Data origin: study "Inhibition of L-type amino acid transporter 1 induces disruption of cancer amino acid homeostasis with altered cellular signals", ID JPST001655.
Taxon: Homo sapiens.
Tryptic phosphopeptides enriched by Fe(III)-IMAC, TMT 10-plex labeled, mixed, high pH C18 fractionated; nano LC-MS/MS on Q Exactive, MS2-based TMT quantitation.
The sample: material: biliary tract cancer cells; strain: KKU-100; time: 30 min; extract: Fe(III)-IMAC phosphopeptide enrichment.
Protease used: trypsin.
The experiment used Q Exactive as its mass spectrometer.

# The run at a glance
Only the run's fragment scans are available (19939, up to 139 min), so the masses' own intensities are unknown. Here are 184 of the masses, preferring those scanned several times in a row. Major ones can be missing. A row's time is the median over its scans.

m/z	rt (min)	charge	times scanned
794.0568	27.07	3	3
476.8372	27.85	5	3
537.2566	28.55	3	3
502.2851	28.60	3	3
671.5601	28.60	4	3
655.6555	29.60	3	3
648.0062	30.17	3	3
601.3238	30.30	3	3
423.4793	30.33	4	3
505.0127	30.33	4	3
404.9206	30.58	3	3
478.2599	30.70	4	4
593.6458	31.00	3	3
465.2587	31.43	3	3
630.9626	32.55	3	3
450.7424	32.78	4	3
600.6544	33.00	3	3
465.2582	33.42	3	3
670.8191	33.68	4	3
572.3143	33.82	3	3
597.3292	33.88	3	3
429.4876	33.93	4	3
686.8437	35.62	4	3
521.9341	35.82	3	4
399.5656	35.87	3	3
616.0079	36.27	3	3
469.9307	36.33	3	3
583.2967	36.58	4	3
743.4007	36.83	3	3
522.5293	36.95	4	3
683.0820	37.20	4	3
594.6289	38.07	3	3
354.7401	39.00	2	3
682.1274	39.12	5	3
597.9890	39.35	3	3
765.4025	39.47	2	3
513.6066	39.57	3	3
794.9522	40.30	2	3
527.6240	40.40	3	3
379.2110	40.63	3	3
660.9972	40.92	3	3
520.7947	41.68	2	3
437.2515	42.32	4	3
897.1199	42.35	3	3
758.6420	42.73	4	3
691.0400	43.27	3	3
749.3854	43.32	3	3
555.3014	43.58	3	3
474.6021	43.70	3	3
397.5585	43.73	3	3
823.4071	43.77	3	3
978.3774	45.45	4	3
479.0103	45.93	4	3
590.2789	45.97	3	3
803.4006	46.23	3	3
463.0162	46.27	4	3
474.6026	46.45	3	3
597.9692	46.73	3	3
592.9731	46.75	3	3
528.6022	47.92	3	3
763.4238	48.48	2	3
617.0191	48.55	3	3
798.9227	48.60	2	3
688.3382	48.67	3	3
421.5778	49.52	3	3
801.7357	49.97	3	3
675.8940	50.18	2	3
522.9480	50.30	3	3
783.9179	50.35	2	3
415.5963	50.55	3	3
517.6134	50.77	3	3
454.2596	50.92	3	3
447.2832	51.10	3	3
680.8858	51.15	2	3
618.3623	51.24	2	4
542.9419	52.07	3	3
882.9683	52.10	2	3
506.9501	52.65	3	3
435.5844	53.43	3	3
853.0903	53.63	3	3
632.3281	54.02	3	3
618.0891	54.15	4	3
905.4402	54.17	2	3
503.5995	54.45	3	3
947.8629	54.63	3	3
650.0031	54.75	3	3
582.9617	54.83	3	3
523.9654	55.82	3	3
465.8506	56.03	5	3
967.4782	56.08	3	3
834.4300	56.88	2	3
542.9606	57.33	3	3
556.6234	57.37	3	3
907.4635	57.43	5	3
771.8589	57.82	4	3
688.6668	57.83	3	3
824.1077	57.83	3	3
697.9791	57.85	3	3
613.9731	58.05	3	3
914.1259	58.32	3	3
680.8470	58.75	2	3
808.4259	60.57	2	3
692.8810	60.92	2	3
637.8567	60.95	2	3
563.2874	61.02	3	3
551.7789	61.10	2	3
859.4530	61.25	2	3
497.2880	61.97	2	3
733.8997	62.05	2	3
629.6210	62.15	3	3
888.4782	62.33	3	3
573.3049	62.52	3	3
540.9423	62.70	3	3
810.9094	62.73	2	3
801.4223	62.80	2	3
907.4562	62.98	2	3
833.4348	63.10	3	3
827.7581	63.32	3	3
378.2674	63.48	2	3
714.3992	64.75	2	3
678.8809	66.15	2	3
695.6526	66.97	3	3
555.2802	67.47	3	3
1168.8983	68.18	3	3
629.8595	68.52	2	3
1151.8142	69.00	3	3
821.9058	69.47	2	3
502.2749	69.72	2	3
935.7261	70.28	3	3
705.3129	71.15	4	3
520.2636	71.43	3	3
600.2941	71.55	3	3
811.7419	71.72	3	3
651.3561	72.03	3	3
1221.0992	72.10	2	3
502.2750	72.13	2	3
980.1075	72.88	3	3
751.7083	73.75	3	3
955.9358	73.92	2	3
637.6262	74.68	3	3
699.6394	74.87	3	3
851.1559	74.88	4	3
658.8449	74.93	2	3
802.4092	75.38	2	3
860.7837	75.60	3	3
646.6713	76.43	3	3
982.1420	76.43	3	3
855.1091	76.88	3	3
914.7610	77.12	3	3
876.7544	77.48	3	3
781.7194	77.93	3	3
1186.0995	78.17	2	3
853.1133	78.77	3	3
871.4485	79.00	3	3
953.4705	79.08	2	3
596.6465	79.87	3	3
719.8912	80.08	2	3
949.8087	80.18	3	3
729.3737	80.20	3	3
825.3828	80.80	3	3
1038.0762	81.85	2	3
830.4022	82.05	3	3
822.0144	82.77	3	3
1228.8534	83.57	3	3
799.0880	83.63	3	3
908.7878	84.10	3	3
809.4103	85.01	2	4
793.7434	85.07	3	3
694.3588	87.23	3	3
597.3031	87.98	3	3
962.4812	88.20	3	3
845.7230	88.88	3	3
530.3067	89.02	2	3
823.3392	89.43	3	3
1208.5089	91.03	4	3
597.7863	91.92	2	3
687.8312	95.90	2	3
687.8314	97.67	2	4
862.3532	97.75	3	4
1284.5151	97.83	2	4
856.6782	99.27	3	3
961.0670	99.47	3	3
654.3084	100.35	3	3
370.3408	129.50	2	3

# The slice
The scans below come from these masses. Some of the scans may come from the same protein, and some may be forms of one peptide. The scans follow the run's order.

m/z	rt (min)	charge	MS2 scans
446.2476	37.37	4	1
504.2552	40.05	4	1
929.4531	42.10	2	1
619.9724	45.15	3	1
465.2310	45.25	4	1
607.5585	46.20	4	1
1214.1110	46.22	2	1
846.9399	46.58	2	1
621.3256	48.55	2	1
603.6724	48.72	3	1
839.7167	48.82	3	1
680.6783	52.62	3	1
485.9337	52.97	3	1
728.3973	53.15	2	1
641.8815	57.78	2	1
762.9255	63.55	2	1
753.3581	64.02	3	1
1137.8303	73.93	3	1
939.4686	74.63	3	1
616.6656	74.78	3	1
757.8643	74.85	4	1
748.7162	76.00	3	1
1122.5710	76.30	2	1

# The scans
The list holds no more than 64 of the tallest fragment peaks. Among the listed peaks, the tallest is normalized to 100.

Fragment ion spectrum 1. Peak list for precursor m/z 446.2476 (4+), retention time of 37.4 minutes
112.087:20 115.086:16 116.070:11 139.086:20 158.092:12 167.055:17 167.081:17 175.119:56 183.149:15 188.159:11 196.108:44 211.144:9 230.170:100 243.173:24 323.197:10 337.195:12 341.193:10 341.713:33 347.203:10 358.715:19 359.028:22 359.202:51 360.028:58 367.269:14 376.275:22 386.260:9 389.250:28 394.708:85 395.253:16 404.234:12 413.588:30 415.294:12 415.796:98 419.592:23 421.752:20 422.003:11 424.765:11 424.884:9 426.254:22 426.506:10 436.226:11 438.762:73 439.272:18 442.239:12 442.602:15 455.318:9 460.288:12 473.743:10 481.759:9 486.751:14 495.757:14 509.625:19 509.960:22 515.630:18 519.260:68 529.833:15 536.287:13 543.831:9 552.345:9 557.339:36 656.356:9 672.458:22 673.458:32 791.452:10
Matched peaks: 175.119 y1 +R; 359.202 y3 +PS; 404.234 b2 +[TMT6plex]-SS; 519.260 b3 +D; 438.762 b4²⁺ +K[TMT6plex]; 543.831 b6²⁺ +PI; 158.092 y1-NH3; 341.193 y3-H2O; 442.239 y4-H3PO4; 421.752 precursor-H3PO4⁴⁺; 112.087 immonium R-NH3; 230.170 whole tag; 422.003 precursor-H3PO4⁴⁺ 13C
Best candidate: [TMT6plex]-SSDK[TMT6plex]PIRT[Phospho]PSR, probable, 95%

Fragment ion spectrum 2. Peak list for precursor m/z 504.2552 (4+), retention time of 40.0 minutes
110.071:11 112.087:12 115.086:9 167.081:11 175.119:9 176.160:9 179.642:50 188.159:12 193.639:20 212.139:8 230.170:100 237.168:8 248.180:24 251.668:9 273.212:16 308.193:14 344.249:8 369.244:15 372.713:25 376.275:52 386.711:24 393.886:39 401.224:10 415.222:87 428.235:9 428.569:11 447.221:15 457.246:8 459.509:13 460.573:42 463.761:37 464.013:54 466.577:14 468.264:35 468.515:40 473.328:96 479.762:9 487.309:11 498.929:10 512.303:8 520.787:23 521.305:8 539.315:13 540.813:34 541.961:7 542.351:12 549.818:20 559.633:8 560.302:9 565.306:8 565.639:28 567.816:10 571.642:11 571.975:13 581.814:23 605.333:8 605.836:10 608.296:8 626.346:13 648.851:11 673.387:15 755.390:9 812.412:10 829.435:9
Matched peaks: 376.275 y1 +K[TMT6plex]; 473.328 y2 +P; 237.168 y2²⁺; 193.639 b1²⁺ +[TMT6plex]-R; 447.221 b6²⁺; 415.222 b9³⁺ +PPR; 542.351 y3-H3PO4; 673.387 y4-H3PO4; 512.303 y7-H3PO4²⁺; 540.813 y8-H3PO4²⁺; 605.333 y9-H3PO4²⁺; 648.851 y10-H3PO4²⁺; 829.435 b6-CH4SO; 479.762 precursor-H3PO4⁴⁺; 112.087 immonium R-NH3; 230.170 whole tag; 605.836 y9-H3PO4²⁺ 13C
Best candidate: [TMT6plex]-RM[Oxidation]SSEGPPRMS[Phospho]PK[TMT6plex], confident, 98%

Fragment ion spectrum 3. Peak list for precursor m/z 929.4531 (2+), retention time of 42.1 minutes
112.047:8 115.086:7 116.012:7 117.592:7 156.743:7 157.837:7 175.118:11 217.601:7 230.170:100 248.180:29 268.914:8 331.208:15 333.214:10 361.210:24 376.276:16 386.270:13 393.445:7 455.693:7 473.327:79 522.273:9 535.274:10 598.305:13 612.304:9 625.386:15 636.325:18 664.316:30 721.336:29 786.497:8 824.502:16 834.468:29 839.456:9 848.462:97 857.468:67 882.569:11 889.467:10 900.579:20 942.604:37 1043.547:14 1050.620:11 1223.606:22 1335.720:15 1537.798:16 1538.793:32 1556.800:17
Matched peaks: 376.276 y1 +K[TMT6plex]; 473.327 y2 +P; 361.210 b1 +[TMT6plex]-M; 535.274 b3 +SS; 664.316 b4 +E; 721.336 b5 +G; 333.214 a1; 636.325 a4; 230.170 whole tag
Best candidate: [TMT6plex]-MSSEGPPRM[Oxidation]S[Phospho]PK[TMT6plex], confident, 99%

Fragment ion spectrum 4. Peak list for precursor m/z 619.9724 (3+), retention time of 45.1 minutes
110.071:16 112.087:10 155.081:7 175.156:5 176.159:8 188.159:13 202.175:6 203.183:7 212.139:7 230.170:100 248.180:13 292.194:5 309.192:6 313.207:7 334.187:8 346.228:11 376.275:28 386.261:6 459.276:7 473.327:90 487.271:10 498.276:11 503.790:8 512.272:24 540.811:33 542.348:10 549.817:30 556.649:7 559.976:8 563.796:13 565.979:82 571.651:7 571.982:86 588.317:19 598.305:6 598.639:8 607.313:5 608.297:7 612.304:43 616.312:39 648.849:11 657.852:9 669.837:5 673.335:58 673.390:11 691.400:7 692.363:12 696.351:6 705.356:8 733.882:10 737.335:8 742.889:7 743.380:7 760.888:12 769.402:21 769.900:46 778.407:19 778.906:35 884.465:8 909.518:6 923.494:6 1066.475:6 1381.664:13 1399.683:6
Matched peaks: 376.275 y1 +K[TMT6plex]; 473.327 y2 +P; 737.335 b5; 542.348 y3-H3PO4; 673.390 y4-H3PO4; 540.811 y8-H3PO4²⁺; 648.849 y10-H3PO4²⁺; 692.363 y11-H3PO4²⁺; 487.271 b3-CH4SO; 616.312 b4-CH4SO; 673.335 b5-CH4SO; 598.639 precursor-CH4SO³⁺; 112.087 immonium R-NH3; 230.170 whole tag
Best candidate: [TMT6plex]-M[Oxidation]SSEGPPRMS[Phospho]PK[TMT6plex], probable, 85%; or [TMT6plex]-M[Oxidation]S[Phospho]SEGPPRMSPK[TMT6plex], unlikely, 5%
The fragments leave the site open.

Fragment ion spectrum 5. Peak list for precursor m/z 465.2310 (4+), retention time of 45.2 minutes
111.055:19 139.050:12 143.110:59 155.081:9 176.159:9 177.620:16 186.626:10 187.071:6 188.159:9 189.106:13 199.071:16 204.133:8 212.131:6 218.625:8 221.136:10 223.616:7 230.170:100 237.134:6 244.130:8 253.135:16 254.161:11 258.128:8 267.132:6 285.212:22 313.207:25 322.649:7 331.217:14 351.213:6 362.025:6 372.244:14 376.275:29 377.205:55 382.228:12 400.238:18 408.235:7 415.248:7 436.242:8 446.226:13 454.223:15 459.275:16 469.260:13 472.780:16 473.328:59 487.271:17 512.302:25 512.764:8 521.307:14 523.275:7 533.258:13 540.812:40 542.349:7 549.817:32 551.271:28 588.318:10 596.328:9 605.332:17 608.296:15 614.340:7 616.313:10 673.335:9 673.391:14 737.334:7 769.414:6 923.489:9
Same neutral mass as scan 4, at another charge and at about the same time. The peaks in common include that scan's b5, y1 and y2.
Matched peaks: 376.275 y1 +K[TMT6plex]; 473.328 y2 +P; 512.764 y6²⁺; 377.205 b1 +[TMT6plex]-M[Oxidation]; 551.271 b3 +SS; 737.334 b5 +EG; 542.349 y3-H3PO4; 673.391 y4-H3PO4; 415.248 y5-H3PO4²⁺; 512.302 y7-H3PO4²⁺; 540.812 y8-H3PO4²⁺; 605.332 y9-H3PO4²⁺; 400.238 b2-CH4SO; 446.226 b2-H2O; 487.271 b3-CH4SO; 533.258 b3-H2O; 616.313 b4-CH4SO; 673.335 b5-CH4SO; 436.242 a2; 523.275 a3; 351.213 internal PPR; 408.235 internal GPPR; 230.170 whole tag
Best candidate: [TMT6plex]-M[Oxidation]SSEGPPRMS[Phospho]PK[TMT6plex], confident, 98%

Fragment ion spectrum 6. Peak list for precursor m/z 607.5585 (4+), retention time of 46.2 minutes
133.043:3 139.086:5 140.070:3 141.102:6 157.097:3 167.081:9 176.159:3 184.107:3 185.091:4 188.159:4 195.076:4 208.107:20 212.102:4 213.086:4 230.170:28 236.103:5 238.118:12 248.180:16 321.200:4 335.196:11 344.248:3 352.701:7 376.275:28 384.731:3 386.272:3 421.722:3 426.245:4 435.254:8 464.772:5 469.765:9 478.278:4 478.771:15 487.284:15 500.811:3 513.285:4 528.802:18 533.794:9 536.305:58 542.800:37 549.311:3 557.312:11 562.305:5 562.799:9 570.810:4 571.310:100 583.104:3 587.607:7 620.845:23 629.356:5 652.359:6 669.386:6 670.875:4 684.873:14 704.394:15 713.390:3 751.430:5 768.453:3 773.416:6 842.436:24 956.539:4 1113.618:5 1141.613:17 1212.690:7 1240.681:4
Matched peaks: 376.275 y1 +K[TMT6plex]; 536.305 y2 +C[Carbamidomethyl]; 704.394 y4 +PA; 352.701 y4²⁺; 386.272 b1 +[TMT6plex]-R; 669.386 b4 +GPE; 335.196 b4²⁺; 768.453 b5 +V; 384.731 b5²⁺; 435.254 b6²⁺ +T; 956.539 b7 +S; 478.771 b7²⁺; 542.800 b8²⁺ +Q; 1141.613 b9 +G; 571.310 b9²⁺; 1240.681 b10 +V; 620.845 b10²⁺; 684.873 b11²⁺ +Q; 773.416 y5-H3PO4; 652.359 b4-NH3; 751.430 b5-NH3; 426.245 b6-H2O²⁺; 469.765 b7-H2O²⁺; 533.794 b8-H2O²⁺; 562.305 b9-H2O²⁺; 562.799 b9-NH3²⁺; 1113.618 a9; 1212.690 a10; 157.097 internal GV; 133.043 immonium C(cam); 230.170 whole tag
Best candidate: [TMT6plex]-RGPEVTSQGVQTSS[Phospho]PAC[Carbamidomethyl]K[TMT6plex], probable, 85%; or [TMT6plex]-RGPEVTSQGVQTS[Phospho]SPAC[Carbamidomethyl]K[TMT6plex], unlikely, 10%; or [TMT6plex]-RGPEVTSQGVQT[Phospho]SSPAC[Carbamidomethyl]K[TMT6plex], unlikely, 5%
The fragments leave the site open.

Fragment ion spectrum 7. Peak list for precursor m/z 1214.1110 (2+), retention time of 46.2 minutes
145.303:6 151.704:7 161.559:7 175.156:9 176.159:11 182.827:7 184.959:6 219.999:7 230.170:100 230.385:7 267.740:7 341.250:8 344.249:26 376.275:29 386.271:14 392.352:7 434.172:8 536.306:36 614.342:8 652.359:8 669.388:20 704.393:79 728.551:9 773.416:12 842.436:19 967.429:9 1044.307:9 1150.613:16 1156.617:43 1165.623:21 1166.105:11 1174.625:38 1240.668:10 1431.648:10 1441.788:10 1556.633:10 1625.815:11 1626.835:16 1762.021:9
Same neutral mass as scan 6, in a different charge state and at about the same time. Shared peaks include that scan's b1, b4, b10, y1, y2 and y4.
Matched peaks: 376.275 y1 +K[TMT6plex]; 536.306 y2 +C[Carbamidomethyl]; 704.393 y4 +PA; 386.271 b1 +[TMT6plex]-R; 669.388 b4 +GPE; 1240.668 b10; 773.416 y5-H3PO4; 652.359 b4-NH3; 230.170 whole tag
Best candidate: [TMT6plex]-RGPEVTSQGVQTSS[Phospho]PAC[Carbamidomethyl]K[TMT6plex], likely, 80%

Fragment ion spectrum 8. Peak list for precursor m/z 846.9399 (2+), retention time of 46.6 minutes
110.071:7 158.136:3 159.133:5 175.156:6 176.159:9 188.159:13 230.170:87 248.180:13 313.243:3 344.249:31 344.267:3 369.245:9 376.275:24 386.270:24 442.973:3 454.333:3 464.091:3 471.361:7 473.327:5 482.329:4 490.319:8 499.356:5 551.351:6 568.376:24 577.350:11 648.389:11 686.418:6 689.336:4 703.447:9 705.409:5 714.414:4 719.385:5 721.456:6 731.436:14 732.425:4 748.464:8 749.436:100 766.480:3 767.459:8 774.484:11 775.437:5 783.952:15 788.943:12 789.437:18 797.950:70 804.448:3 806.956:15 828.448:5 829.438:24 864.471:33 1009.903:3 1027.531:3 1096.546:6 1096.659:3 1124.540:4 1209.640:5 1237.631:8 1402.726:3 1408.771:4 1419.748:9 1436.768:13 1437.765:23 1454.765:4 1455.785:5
Matched peaks: 376.275 y1 +K[TMT6plex]; 490.319 y2 +N; 577.350 y3 +S; 648.389 y4 +A; 749.436 y5 +T; 864.471 y6 +N[Deamidated]; 386.270 b1 +[TMT6plex]-R; 499.356 b2 +L; 482.329 b2-NH3; 568.376 b3-H2O; 471.361 a2; 797.950 precursor-H3PO4²⁺; 230.170 whole tag
Best candidate: [TMT6plex]-RLSY[Phospho]N[Deamidated]TASNK[TMT6plex], possible, 50%; or [TMT6plex]-RLS[Phospho]YNTASNK[TMT6plex] with an M+1 precursor, unlikely, 30%

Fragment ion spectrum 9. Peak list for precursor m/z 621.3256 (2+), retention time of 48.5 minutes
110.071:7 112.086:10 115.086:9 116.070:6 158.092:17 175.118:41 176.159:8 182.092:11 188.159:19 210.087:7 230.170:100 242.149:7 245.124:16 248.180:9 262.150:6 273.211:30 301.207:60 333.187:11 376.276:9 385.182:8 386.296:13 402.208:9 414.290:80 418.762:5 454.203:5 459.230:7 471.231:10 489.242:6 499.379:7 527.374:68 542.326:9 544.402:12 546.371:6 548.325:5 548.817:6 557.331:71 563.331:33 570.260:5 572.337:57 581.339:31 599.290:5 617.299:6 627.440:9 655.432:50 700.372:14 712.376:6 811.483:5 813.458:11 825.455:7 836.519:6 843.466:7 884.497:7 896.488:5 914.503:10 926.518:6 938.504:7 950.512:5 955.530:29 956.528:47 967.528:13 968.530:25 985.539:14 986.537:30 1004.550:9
Matched peaks: 175.118 y1 +R; 262.150 y2 +S; 333.187 y3 +A; 301.207 b1 +[TMT6plex]-A; 414.290 b2 +L; 527.374 b3 +L; 655.432 b4 +Q; 158.092 y1-NH3; 245.124 y2-NH3; 402.208 y4-H3PO4; 489.242 y5-H3PO4; 617.299 y6-H3PO4; 843.466 y8-H3PO4; 811.483 b6-H3PO4; 273.211 a1; 386.296 a2; 499.379 a3; 627.440 a4; 572.337 precursor-H3PO4²⁺; 242.149 internal LQ; 112.086 immonium R-NH3; 230.170 whole tag
Best candidate: [TMT6plex]-ALLQSS[Phospho]ASR, probable, 95%

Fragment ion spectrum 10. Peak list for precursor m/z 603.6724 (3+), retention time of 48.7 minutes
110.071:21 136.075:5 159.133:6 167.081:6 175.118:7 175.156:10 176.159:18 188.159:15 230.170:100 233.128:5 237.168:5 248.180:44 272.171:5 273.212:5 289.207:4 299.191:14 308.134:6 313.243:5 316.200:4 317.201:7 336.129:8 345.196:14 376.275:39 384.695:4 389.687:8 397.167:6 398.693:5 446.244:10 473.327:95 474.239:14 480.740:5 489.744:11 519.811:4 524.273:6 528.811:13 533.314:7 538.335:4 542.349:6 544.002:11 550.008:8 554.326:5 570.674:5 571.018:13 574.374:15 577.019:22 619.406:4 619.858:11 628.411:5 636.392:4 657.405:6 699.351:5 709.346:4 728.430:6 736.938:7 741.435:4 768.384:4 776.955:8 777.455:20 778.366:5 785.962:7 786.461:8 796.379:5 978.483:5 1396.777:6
Matched peaks: 376.275 y1 +K[TMT6plex]; 473.327 y2 +P; 237.168 y2²⁺; 345.196 b1 +[TMT6plex]-D; 474.239 b2 +E; 699.351 b4 +PQ; 528.811 b5²⁺ +K[TMT6plex]; 542.349 y3-H3PO4; 619.406 y7-H3PO4²⁺; 317.201 a1; 446.244 a2; 571.018 precursor-H3PO4³⁺; 230.170 whole tag
Best candidate: [TMT6plex]-DEPQK[TMT6plex]LS[Phospho]PK[TMT6plex], probable, 90%

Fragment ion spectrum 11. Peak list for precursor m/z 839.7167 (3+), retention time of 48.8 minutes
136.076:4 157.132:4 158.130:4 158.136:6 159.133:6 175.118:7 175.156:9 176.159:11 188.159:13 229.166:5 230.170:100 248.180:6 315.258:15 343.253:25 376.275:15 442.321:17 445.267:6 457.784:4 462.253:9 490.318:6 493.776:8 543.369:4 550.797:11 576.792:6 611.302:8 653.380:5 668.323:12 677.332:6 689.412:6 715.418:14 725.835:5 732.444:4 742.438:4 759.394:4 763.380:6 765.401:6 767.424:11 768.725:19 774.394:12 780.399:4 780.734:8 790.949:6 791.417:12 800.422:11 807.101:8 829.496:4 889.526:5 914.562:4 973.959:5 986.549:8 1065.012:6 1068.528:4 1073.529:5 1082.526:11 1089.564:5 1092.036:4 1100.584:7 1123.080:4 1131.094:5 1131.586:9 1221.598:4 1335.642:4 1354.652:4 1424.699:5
Matched peaks: 376.275 y1 +K[TMT6plex]; 490.318 y2 +N; 653.380 y3 +Y; 767.424 y4 +N; 343.253 b1 +[TMT6plex]-L; 442.321 b2 +V; 543.369 b3 +T; 715.418 b5 +GD; 986.549 b7 +RN[Deamidated]; 493.776 b7²⁺; 1100.584 b8 +N; 550.797 b8²⁺; 576.792 y7-H3PO4²⁺; 315.258 a1; 136.076 immonium Y; 230.170 whole tag
Best candidate: [TMT6plex]-LVTGDRN[Deamidated]NS[Phospho]S[Phospho]C[Carbamidomethyl]RNYNK[TMT6plex], probable, 90%

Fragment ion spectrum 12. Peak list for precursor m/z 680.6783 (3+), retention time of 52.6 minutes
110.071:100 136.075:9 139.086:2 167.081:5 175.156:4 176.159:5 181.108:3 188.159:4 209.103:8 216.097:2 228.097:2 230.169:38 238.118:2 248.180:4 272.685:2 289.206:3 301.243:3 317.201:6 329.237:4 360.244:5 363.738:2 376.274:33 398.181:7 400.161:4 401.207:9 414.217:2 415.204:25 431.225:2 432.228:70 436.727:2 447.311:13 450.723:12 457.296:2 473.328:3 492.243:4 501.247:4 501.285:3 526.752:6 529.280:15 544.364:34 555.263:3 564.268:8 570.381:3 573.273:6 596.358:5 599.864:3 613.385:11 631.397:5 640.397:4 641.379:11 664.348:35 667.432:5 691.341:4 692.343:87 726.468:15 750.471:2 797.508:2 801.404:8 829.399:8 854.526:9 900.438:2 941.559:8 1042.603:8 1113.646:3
Matched peaks: 376.274 y1 +K[TMT6plex]; 447.311 y2 +A; 544.364 y3 +P; 272.685 y3²⁺; 317.201 b1 +[TMT6plex]-S; 432.228 b2 +D; 529.280 b3 +P; 692.343 b4 +Y; 829.399 b5 +H; 415.204 b5²⁺; 900.438 b6 +A; 450.723 b6²⁺; 501.247 b7²⁺ +T; 573.273 b9²⁺ +SG; 613.385 y4-H3PO4; 726.468 y5-H3PO4; 363.738 y5-H3PO4²⁺; 797.508 y6-H3PO4; 854.526 y7-H3PO4; 941.559 y8-H3PO4; 1042.603 y9-H3PO4; 1113.646 y10-H3PO4; 414.217 b2-H2O; 492.243 b7-H2O²⁺; 564.268 b9-H2O²⁺; 289.206 a1; 501.285 a3; 664.348 a4; 801.404 a5; 181.108 internal HA-CO; 209.103 internal HA; 216.097 internal SGA; 398.181 internal PYH; 110.071 immonium H; 136.075 immonium Y; 230.169 whole tag
Best candidate: [TMT6plex]-SDPYHATSGALS[Phospho]PAK[TMT6plex], confident, 99%

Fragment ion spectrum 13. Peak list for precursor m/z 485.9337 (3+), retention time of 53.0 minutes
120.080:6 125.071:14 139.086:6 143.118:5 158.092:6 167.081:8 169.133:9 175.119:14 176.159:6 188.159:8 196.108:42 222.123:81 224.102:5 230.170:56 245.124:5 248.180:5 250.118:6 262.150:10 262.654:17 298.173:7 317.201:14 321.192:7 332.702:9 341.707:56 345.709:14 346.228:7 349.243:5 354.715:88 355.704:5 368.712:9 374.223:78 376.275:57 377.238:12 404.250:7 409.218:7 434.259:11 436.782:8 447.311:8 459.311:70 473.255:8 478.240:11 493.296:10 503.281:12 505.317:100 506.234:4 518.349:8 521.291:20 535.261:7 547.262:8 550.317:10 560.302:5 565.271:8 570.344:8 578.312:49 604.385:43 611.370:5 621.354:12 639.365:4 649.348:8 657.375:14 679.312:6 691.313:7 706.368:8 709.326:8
Matched peaks: 376.275 y1 +K[TMT6plex]; 505.317 y2 +E; 604.385 y3 +V; 317.201 b1 +[TMT6plex]-S; 374.223 b2 +G; 570.344 b4-H2O; 657.375 b5-H3PO4; 346.228 a2; 459.311 a3; 230.170 whole tag
Best candidate: [TMT6plex]-SGITS[Phospho]PVEK[TMT6plex], possible, 60%; or [TMT6plex]-SGIT[Phospho]SPVEK[TMT6plex], possible, 40%
The fragments leave the site open.

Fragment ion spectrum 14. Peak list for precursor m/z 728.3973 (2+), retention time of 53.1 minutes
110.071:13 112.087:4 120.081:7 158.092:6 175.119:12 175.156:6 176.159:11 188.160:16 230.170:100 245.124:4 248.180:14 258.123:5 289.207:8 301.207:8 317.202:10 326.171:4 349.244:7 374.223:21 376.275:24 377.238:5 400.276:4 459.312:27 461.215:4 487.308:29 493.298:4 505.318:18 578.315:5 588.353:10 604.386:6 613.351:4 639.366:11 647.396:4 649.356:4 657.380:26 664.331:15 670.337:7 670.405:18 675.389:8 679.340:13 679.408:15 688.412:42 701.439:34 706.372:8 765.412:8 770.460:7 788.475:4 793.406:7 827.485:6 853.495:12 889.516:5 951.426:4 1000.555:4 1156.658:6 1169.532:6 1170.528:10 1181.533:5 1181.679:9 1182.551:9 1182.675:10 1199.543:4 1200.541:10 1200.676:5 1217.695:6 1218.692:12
Matched peaks: 376.275 y1 +K[TMT6plex]; 505.318 y2 +E; 604.386 y3 +V; 701.439 y4 +P; 317.202 b1 +[TMT6plex]-S; 374.223 b2 +G; 487.308 b3 +I; 588.353 b4 +T; 770.460 y5-H3PO4; 657.380 b5-H3PO4; 853.495 b7-H3PO4; 289.207 a1; 459.312 a3; 679.408 precursor-H3PO4²⁺; 326.171 internal PVE; 230.170 whole tag
Best candidate: [TMT6plex]-SGITS[Phospho]PVEK[TMT6plex], confident, 98%

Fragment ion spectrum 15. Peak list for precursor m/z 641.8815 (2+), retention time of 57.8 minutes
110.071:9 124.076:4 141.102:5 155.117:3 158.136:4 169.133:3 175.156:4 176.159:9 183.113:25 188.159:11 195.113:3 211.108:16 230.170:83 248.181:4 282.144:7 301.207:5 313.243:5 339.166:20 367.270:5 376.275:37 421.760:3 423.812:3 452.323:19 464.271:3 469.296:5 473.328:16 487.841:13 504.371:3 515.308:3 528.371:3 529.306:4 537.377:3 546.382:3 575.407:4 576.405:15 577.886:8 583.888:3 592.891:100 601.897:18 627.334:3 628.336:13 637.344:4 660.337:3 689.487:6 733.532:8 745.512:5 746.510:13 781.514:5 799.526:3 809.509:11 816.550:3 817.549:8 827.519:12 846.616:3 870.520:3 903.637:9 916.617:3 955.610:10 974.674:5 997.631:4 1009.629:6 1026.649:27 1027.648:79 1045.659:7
Matched peaks: 376.275 y1 +K[TMT6plex]; 733.532 y2 +K[TMT6plex]; 846.616 y3 +L; 903.637 y4 +G; 452.323 y4²⁺; 974.674 y5 +A; 487.841 y5²⁺; 537.377 y6²⁺ +V; 211.108 b2-H3PO4; 282.144 b3-H3PO4; 339.166 b4-H3PO4; 809.509 b6-H3PO4; 592.891 precursor-H3PO4²⁺; 528.371 internal GLK[TMT6plex]; 230.170 whole tag
Best candidate: [Acetyl]-S[Phospho]VAGLK[TMT6plex]K[TMT6plex], confident, 99%

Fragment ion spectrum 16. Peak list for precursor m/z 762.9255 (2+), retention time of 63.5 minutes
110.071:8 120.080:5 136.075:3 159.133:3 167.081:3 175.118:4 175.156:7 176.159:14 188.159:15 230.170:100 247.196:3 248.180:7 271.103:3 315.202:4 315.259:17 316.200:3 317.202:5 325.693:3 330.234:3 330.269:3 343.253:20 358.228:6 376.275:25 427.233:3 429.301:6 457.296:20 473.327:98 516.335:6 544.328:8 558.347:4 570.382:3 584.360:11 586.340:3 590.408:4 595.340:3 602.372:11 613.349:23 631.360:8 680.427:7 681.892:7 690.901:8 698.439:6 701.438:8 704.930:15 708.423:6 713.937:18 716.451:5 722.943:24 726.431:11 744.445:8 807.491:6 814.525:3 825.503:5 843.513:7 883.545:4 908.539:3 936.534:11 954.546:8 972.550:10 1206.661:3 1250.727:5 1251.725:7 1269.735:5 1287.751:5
Matched peaks: 376.275 y1 +K[TMT6plex]; 473.327 y2 +P; 602.372 y3 +E; 701.438 y4 +V; 814.525 y5 +I; 343.253 b1 +[TMT6plex]-L; 457.296 b2 +N; 544.328 b3 +S; 584.360 y3-H2O; 883.545 y6-H3PO4; 613.349 b4-H3PO4; 726.431 b5-H3PO4; 825.503 b6-H3PO4; 954.546 b7-H3PO4; 315.259 a1; 429.301 a2; 516.335 a3; 713.937 precursor-H3PO4²⁺; 230.170 whole tag
Best candidate: [TMT6plex]-LNSS[Phospho]IVEPK[TMT6plex], confident, 98%

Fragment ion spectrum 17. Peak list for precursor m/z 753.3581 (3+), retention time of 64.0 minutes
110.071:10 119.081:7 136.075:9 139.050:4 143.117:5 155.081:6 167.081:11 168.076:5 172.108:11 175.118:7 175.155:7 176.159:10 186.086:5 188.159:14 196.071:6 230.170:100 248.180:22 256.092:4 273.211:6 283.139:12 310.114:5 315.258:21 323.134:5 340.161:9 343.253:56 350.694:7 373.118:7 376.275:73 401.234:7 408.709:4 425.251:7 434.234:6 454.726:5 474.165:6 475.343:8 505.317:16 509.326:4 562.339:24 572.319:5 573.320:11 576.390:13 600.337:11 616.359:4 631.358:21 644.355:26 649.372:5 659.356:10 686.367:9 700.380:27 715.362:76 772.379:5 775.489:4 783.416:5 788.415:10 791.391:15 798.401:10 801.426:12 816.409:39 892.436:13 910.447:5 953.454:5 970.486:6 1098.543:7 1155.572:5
Matched peaks: 376.275 y1 +K[TMT6plex]; 505.317 y2 +E; 562.339 y3 +G; 343.253 b1 +[TMT6plex]-L; 600.337 b3 +PC[Carbamidomethyl]; 715.362 b4 +D; 816.409 b5 +T; 970.486 b7 +PG; 1098.543 b8 +Q; 1155.572 b9 +G; 631.358 y4-H3PO4; 791.391 y5-H3PO4; 892.436 y6-H3PO4; 798.401 b5-H2O; 315.258 a1; 788.415 a5; 155.081 internal PG; 186.086 internal GQ; 283.139 internal PGQ; 340.161 internal PGQG; 373.118 internal PC[Carbamidomethyl]D; 474.165 internal PC[Carbamidomethyl]DT; 230.170 whole tag
Best candidate: [TMT6plex]-LPC[Carbamidomethyl]DTPGQGLTC[Carbamidomethyl]S[Phospho]GEK[TMT6plex], probable, 85%; or [TMT6plex]-LPC[Carbamidomethyl]DTPGQGLT[Phospho]C[Carbamidomethyl]SGEK[TMT6plex], unlikely, 15%
The fragments leave the site open.

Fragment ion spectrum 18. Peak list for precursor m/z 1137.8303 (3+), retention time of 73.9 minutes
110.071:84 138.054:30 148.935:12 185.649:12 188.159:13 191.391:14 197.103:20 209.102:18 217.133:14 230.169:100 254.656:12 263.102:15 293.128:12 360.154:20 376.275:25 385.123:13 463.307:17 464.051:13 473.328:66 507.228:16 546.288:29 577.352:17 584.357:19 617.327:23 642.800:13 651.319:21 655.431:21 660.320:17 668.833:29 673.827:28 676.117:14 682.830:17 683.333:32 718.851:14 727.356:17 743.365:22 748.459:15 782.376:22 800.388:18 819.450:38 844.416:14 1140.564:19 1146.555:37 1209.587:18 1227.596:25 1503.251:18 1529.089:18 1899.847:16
Matched peaks: 376.275 y1 +K[TMT6plex]; 463.307 y2 +S; 577.352 y3 +N; 819.450 y5 +NQ; 1146.555 y8 +PDD; 546.288 b3 +[TMT6plex]-MGQ; 617.327 b4 +A; 743.365 b6-H3PO4; 844.416 b7-H3PO4; 360.154 internal PFD; 110.071 immonium H; 230.169 whole tag
Best candidate: [TMT6plex]-MGQAGS[Phospho]TISNS[Phospho]HAQPFDFPDDNQNSK[TMT6plex], unlikely, 35%; or [TMT6plex]-MGQAGS[Phospho]TIS[Phospho]NSHAQPFDFPDDNQNSK[TMT6plex], unlikely, 30%; or [TMT6plex]-MGQAGST[Phospho]ISNS[Phospho]HAQPFDFPDDNQNSK[TMT6plex], unlikely, 10%; or [TMT6plex]-MGQAGST[Phospho]IS[Phospho]NSHAQPFDFPDDNQNSK[TMT6plex], unlikely, 10%
The fragments leave the site open.

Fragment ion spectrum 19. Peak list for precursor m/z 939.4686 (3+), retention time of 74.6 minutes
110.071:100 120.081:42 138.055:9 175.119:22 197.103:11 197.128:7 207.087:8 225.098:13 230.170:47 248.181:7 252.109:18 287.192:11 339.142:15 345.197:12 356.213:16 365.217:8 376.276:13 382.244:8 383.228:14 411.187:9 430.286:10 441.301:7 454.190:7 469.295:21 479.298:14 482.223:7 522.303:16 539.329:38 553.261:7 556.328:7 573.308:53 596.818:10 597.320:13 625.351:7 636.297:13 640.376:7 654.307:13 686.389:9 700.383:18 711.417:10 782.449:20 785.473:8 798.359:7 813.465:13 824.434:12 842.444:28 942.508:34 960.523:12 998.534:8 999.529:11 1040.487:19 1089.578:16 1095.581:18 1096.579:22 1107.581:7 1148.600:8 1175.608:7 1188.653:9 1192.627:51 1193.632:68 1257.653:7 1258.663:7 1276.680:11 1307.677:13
Matched peaks: 175.119 y1 +R; 539.329 y5; 640.376 y6 +T; 711.417 y7 +A; 356.213 y7²⁺; 782.449 y8 +A; 998.534 y10 +SE; 1095.581 y11 +P; 1192.627 y12 +P; 596.818 y12²⁺; 287.192 b1 +[TMT6plex]-G; 454.190 b2 +S[Phospho]; 654.307 b4 +IS; 798.359 b6 +SG; 1040.487 b8 +LE; 522.303 y5-NH3; 1175.608 y12-NH3; 469.295 b3-H3PO4; 556.328 b4-H3PO4; 636.297 b4-H2O; 700.383 b6-H3PO4; 813.465 b7-H3PO4; 942.508 b8-H3PO4; 1089.578 b9-H3PO4; 1188.653 b10-H3PO4; 197.103 internal SH-CO; 197.128 internal PV; 207.087 internal SH-H2O; 225.098 internal SH; 252.109 internal HN; 339.142 internal SHN; 365.217 internal PPVA; 411.187 internal PPSE; 482.223 internal PPSEA; 553.261 internal PPSEAA; 110.071 immonium H; 120.081 immonium F; 230.170 whole tag; 597.320 y12²⁺ 13C; 1096.579 y11 13C; 1193.632 y12 13C
Best candidate: [TMT6plex]-GS[Phospho]ISSGLEFVSHNPPSEAATPPVAR, confident, 98%

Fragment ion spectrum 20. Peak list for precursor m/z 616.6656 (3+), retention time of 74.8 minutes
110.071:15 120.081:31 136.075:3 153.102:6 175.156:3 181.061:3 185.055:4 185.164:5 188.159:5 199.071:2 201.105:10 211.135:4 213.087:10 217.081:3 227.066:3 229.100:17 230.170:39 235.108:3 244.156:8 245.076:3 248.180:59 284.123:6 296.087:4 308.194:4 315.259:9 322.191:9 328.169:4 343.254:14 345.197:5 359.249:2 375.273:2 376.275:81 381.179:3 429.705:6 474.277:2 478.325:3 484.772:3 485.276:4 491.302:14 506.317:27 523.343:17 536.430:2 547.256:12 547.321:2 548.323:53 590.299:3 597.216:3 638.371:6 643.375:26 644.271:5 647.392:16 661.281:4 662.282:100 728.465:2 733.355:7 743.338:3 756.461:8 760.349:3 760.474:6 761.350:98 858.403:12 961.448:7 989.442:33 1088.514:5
Matched peaks: 376.275 y1 +K[TMT6plex]; 491.302 y2 +N[Deamidated]; 548.323 y3 +G; 647.392 y4 +V; 760.474 y5 +L; 345.197 b1 +[TMT6plex]-D; 547.256 b3 +SD; 662.282 b4 +D; 761.350 b5 +V; 858.403 b6 +P; 989.442 b7 +M; 1088.514 b8 +V; 359.249 y1-NH3; 474.277 y2-NH3; 644.271 b4-H2O; 743.338 b5-H2O; 733.355 a5; 961.448 a7; 201.105 internal PM-CO; 229.100 internal PM; 328.169 internal VPM; 230.170 whole tag
Best candidate: [TMT6plex]-DSDDVPMVLVGN[Deamidated]K[TMT6plex], confident, 99%

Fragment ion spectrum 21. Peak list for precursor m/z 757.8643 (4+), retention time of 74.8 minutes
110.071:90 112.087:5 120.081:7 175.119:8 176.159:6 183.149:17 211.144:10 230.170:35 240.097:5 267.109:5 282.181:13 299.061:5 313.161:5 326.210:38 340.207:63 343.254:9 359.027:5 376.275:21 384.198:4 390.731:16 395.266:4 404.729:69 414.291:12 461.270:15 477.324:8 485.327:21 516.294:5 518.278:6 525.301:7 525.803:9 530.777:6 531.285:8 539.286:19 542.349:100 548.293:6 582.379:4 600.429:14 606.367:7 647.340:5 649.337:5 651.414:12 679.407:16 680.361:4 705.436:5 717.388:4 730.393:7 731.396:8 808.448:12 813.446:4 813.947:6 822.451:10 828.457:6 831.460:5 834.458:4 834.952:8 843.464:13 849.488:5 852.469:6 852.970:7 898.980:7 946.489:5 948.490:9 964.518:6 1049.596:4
Matched peaks: 175.119 y1 +R; 343.254 b1 +[TMT6plex]-L; 414.291 b2 +A; 485.327 b3 +A; 542.349 b4 +G; 679.407 b5 +H; 340.207 b5²⁺; 808.448 b6 +E; 404.729 b6²⁺; 461.270 b7²⁺ +L; 1049.596 b8 +Q; 525.301 b8²⁺; 516.294 b8-H2O²⁺; 651.414 a5; 183.149 internal PL-CO; 211.144 internal PL; 267.109 internal HE; 282.181 internal PLA; 395.266 internal PLAI; 110.071 immonium H; 112.087 immonium R-NH3; 230.170 whole tag
Best candidate: [TMT6plex]-LAAGHELQPLAIVDQRPSS[Phospho]RAS[Phospho]S[Phospho]R, unlikely, 25%; or [TMT6plex]-LAAGHELQPLAIVDQRPS[Phospho]SRAS[Phospho]S[Phospho]R, unlikely, 20%; or [TMT6plex]-LAAGHELQPLAIVDQRPS[Phospho]S[Phospho]RASS[Phospho]R, unlikely, 20%; or [TMT6plex]-LAAGHELQPLAIVDQRPS[Phospho]S[Phospho]RAS[Phospho]SR, unlikely, 20%
The fragments leave the site open.

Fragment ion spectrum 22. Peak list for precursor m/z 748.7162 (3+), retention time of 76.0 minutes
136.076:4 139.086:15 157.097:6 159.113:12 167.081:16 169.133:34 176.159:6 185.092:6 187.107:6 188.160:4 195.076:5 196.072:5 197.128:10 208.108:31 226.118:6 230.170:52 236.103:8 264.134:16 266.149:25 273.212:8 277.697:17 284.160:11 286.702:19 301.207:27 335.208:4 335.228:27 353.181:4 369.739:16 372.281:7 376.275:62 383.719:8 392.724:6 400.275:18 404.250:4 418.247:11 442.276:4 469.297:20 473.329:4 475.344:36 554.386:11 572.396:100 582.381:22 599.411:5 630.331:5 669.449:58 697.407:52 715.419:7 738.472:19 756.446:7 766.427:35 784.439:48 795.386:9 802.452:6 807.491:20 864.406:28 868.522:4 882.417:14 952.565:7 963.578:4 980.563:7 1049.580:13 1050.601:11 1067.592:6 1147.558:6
Matched peaks: 376.275 y1 +K[TMT6plex]; 475.344 y2 +V; 572.396 y3 +P; 286.702 y3²⁺; 669.449 y4 +P; 335.228 y4²⁺; 301.207 b1 +[TMT6plex]-A; 400.275 b2 +V; 795.386 b5 +S[Phospho]LD; 882.417 b6 +S; 554.386 y3-H2O; 738.472 y5-H3PO4; 369.739 y5-H3PO4²⁺; 469.297 b3-H3PO4; 582.381 b4-H3PO4; 697.407 b5-H3PO4; 784.439 b6-H3PO4; 864.406 b6-H2O; 980.563 b8-H3PO4; 1067.592 b9-H3PO4; 1147.558 b9-H2O; 273.212 a1; 372.281 a2; 157.097 internal VG; 159.113 internal VS-CO; 167.081 internal SP-H2O; 169.133 internal PV-CO; 185.092 internal SP; 187.107 internal VS; 197.128 internal PV; 266.149 internal SPV-H2O; 284.160 internal SPV; 230.170 whole tag
Best candidate: [TMT6plex]-AVS[Phospho]LDSPVSVGSS[Phospho]PPVK[TMT6plex], confident, 98%

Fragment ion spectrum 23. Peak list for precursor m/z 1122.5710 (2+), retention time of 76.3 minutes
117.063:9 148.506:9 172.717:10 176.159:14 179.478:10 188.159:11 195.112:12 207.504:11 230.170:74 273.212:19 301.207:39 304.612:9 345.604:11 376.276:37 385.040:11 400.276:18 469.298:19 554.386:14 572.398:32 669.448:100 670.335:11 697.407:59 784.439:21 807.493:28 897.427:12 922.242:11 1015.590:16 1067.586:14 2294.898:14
Same neutral mass as scan 22, in a different charge state and at about the same time. The peaks in common include that scan's b1, b2, y1, y3 and y4.
Matched peaks: 376.276 y1 +K[TMT6plex]; 572.398 y3 +PV; 669.448 y4 +P; 301.207 b1 +[TMT6plex]-A; 400.276 b2 +V; 554.386 y3-H2O; 469.298 b3-H3PO4; 697.407 b5-H3PO4; 784.439 b6-H3PO4; 1067.586 b9-H3PO4; 273.212 a1; 195.112 internal PP; 230.170 whole tag
Best candidate: [TMT6plex]-AVS[Phospho]LDSPVSVGSS[Phospho]PPVK[TMT6plex], probable, 85%; or [TMT6plex]-AVS[Phospho]LDSPVSVGS[Phospho]SPPVK[TMT6plex], unlikely, 10%
The fragments leave the site open.

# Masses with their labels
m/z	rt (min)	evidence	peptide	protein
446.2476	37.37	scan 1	[TMT6plex]-SSDK[TMT6plex]PIRT[Phospho]PSR	SH3GL1
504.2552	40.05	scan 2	[TMT6plex]-RM[Oxidation]SSEGPPRMS[Phospho]PK[TMT6plex]	ATXN2
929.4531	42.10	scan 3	[TMT6plex]-MSSEGPPRM[Oxidation]S[Phospho]PK[TMT6plex]	ATXN2
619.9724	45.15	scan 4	[TMT6plex]-M[Oxidation]SSEGPPRMS[Phospho]PK[TMT6plex] (site uncertain)	ATXN2
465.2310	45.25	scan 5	[TMT6plex]-M[Oxidation]SSEGPPRMS[Phospho]PK[TMT6plex]	ATXN2
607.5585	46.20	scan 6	[TMT6plex]-RGPEVTSQGVQTSS[Phospho]PAC[Carbamidomethyl]K[TMT6plex] (site uncertain)	ATXN2
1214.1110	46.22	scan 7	[TMT6plex]-RGPEVTSQGVQTSS[Phospho]PAC[Carbamidomethyl]K[TMT6plex] (uncertain)	ATXN2, if the peptide is right
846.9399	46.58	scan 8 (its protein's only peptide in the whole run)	[TMT6plex]-RLSY[Phospho]N[Deamidated]TASNK[TMT6plex] (uncertain)	RPL34, if the peptide is right (rests on one peptide)
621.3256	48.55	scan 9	[TMT6plex]-ALLQSS[Phospho]ASR	PA2G4
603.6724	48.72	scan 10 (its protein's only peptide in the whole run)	[TMT6plex]-DEPQK[TMT6plex]LS[Phospho]PK[TMT6plex]	ZNF461 (rests on one peptide)
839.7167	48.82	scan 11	[TMT6plex]-LVTGDRN[Deamidated]NS[Phospho]S[Phospho]C[Carbamidomethyl]RNYNK[TMT6plex]	GJA1
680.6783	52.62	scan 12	[TMT6plex]-SDPYHATSGALS[Phospho]PAK[TMT6plex]	GJA1
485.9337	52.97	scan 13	[TMT6plex]-SGITS[Phospho]PVEK[TMT6plex] (site uncertain)	KMT2D
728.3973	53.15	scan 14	[TMT6plex]-SGITS[Phospho]PVEK[TMT6plex]	KMT2D
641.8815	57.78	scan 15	[Acetyl]-S[Phospho]VAGLK[TMT6plex]K[TMT6plex]	SH3GL1 (or a close relative)
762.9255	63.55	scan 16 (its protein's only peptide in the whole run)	[TMT6plex]-LNSS[Phospho]IVEPK[TMT6plex]	NFKB2 (rests on one peptide)
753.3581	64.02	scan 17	[TMT6plex]-LPC[Carbamidomethyl]DTPGQGLTC[Carbamidomethyl]S[Phospho]GEK[TMT6plex] (site uncertain)	NCOA3
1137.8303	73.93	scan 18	[TMT6plex]-MGQAGS[Phospho]TISNS[Phospho]HAQPFDFPDDNQNSK[TMT6plex] (site uncertain)	GJA1
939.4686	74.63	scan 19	[TMT6plex]-GS[Phospho]ISSGLEFVSHNPPSEAATPPVAR	ATXN2
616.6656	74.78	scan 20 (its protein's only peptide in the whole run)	[TMT6plex]-DSDDVPMVLVGN[Deamidated]K[TMT6plex]	HRAS (or a close relative) (rests on one peptide)
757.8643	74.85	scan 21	[TMT6plex]-LAAGHELQPLAIVDQRPSS[Phospho]RAS[Phospho]S[Phospho]R (site uncertain)	GJA1
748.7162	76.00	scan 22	[TMT6plex]-AVS[Phospho]LDSPVSVGSS[Phospho]PPVK[TMT6plex]	NCOA3
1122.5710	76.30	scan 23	[TMT6plex]-AVS[Phospho]LDSPVSVGSS[Phospho]PPVK[TMT6plex] (site uncertain)	NCOA3

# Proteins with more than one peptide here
- Scans 1 and 15: 2 peptides of Endophilin-A2 (SH3GL1, Q99961). These scans cover residues 2-8 and 291-301 of its 368 residues. 1 of the peptides could also come from a close relative.
- Scans 2, 3, 4, 5, 6 and 19: 4 peptides of Ataxin-2 (ATXN2, Q99700). These scans cover residues 614-626, 641-665 and 876-893 of its 1313 residues. Scan 7 may belong here too.
- Scans 11, 12, 18 and 21: 4 peptides of Gap junction alpha-1 protein (GJA1, P17302). These scans cover residues 244-258, 288-303, 320-345 and 347-370 of its 382 residues.
- Scans 17, 22 and 23: 2 peptides of Nuclear receptor coactivator 3 (NCOA3, Q9Y6Q9). These scans cover residues 20-35 and 855-871 of its 1424 residues.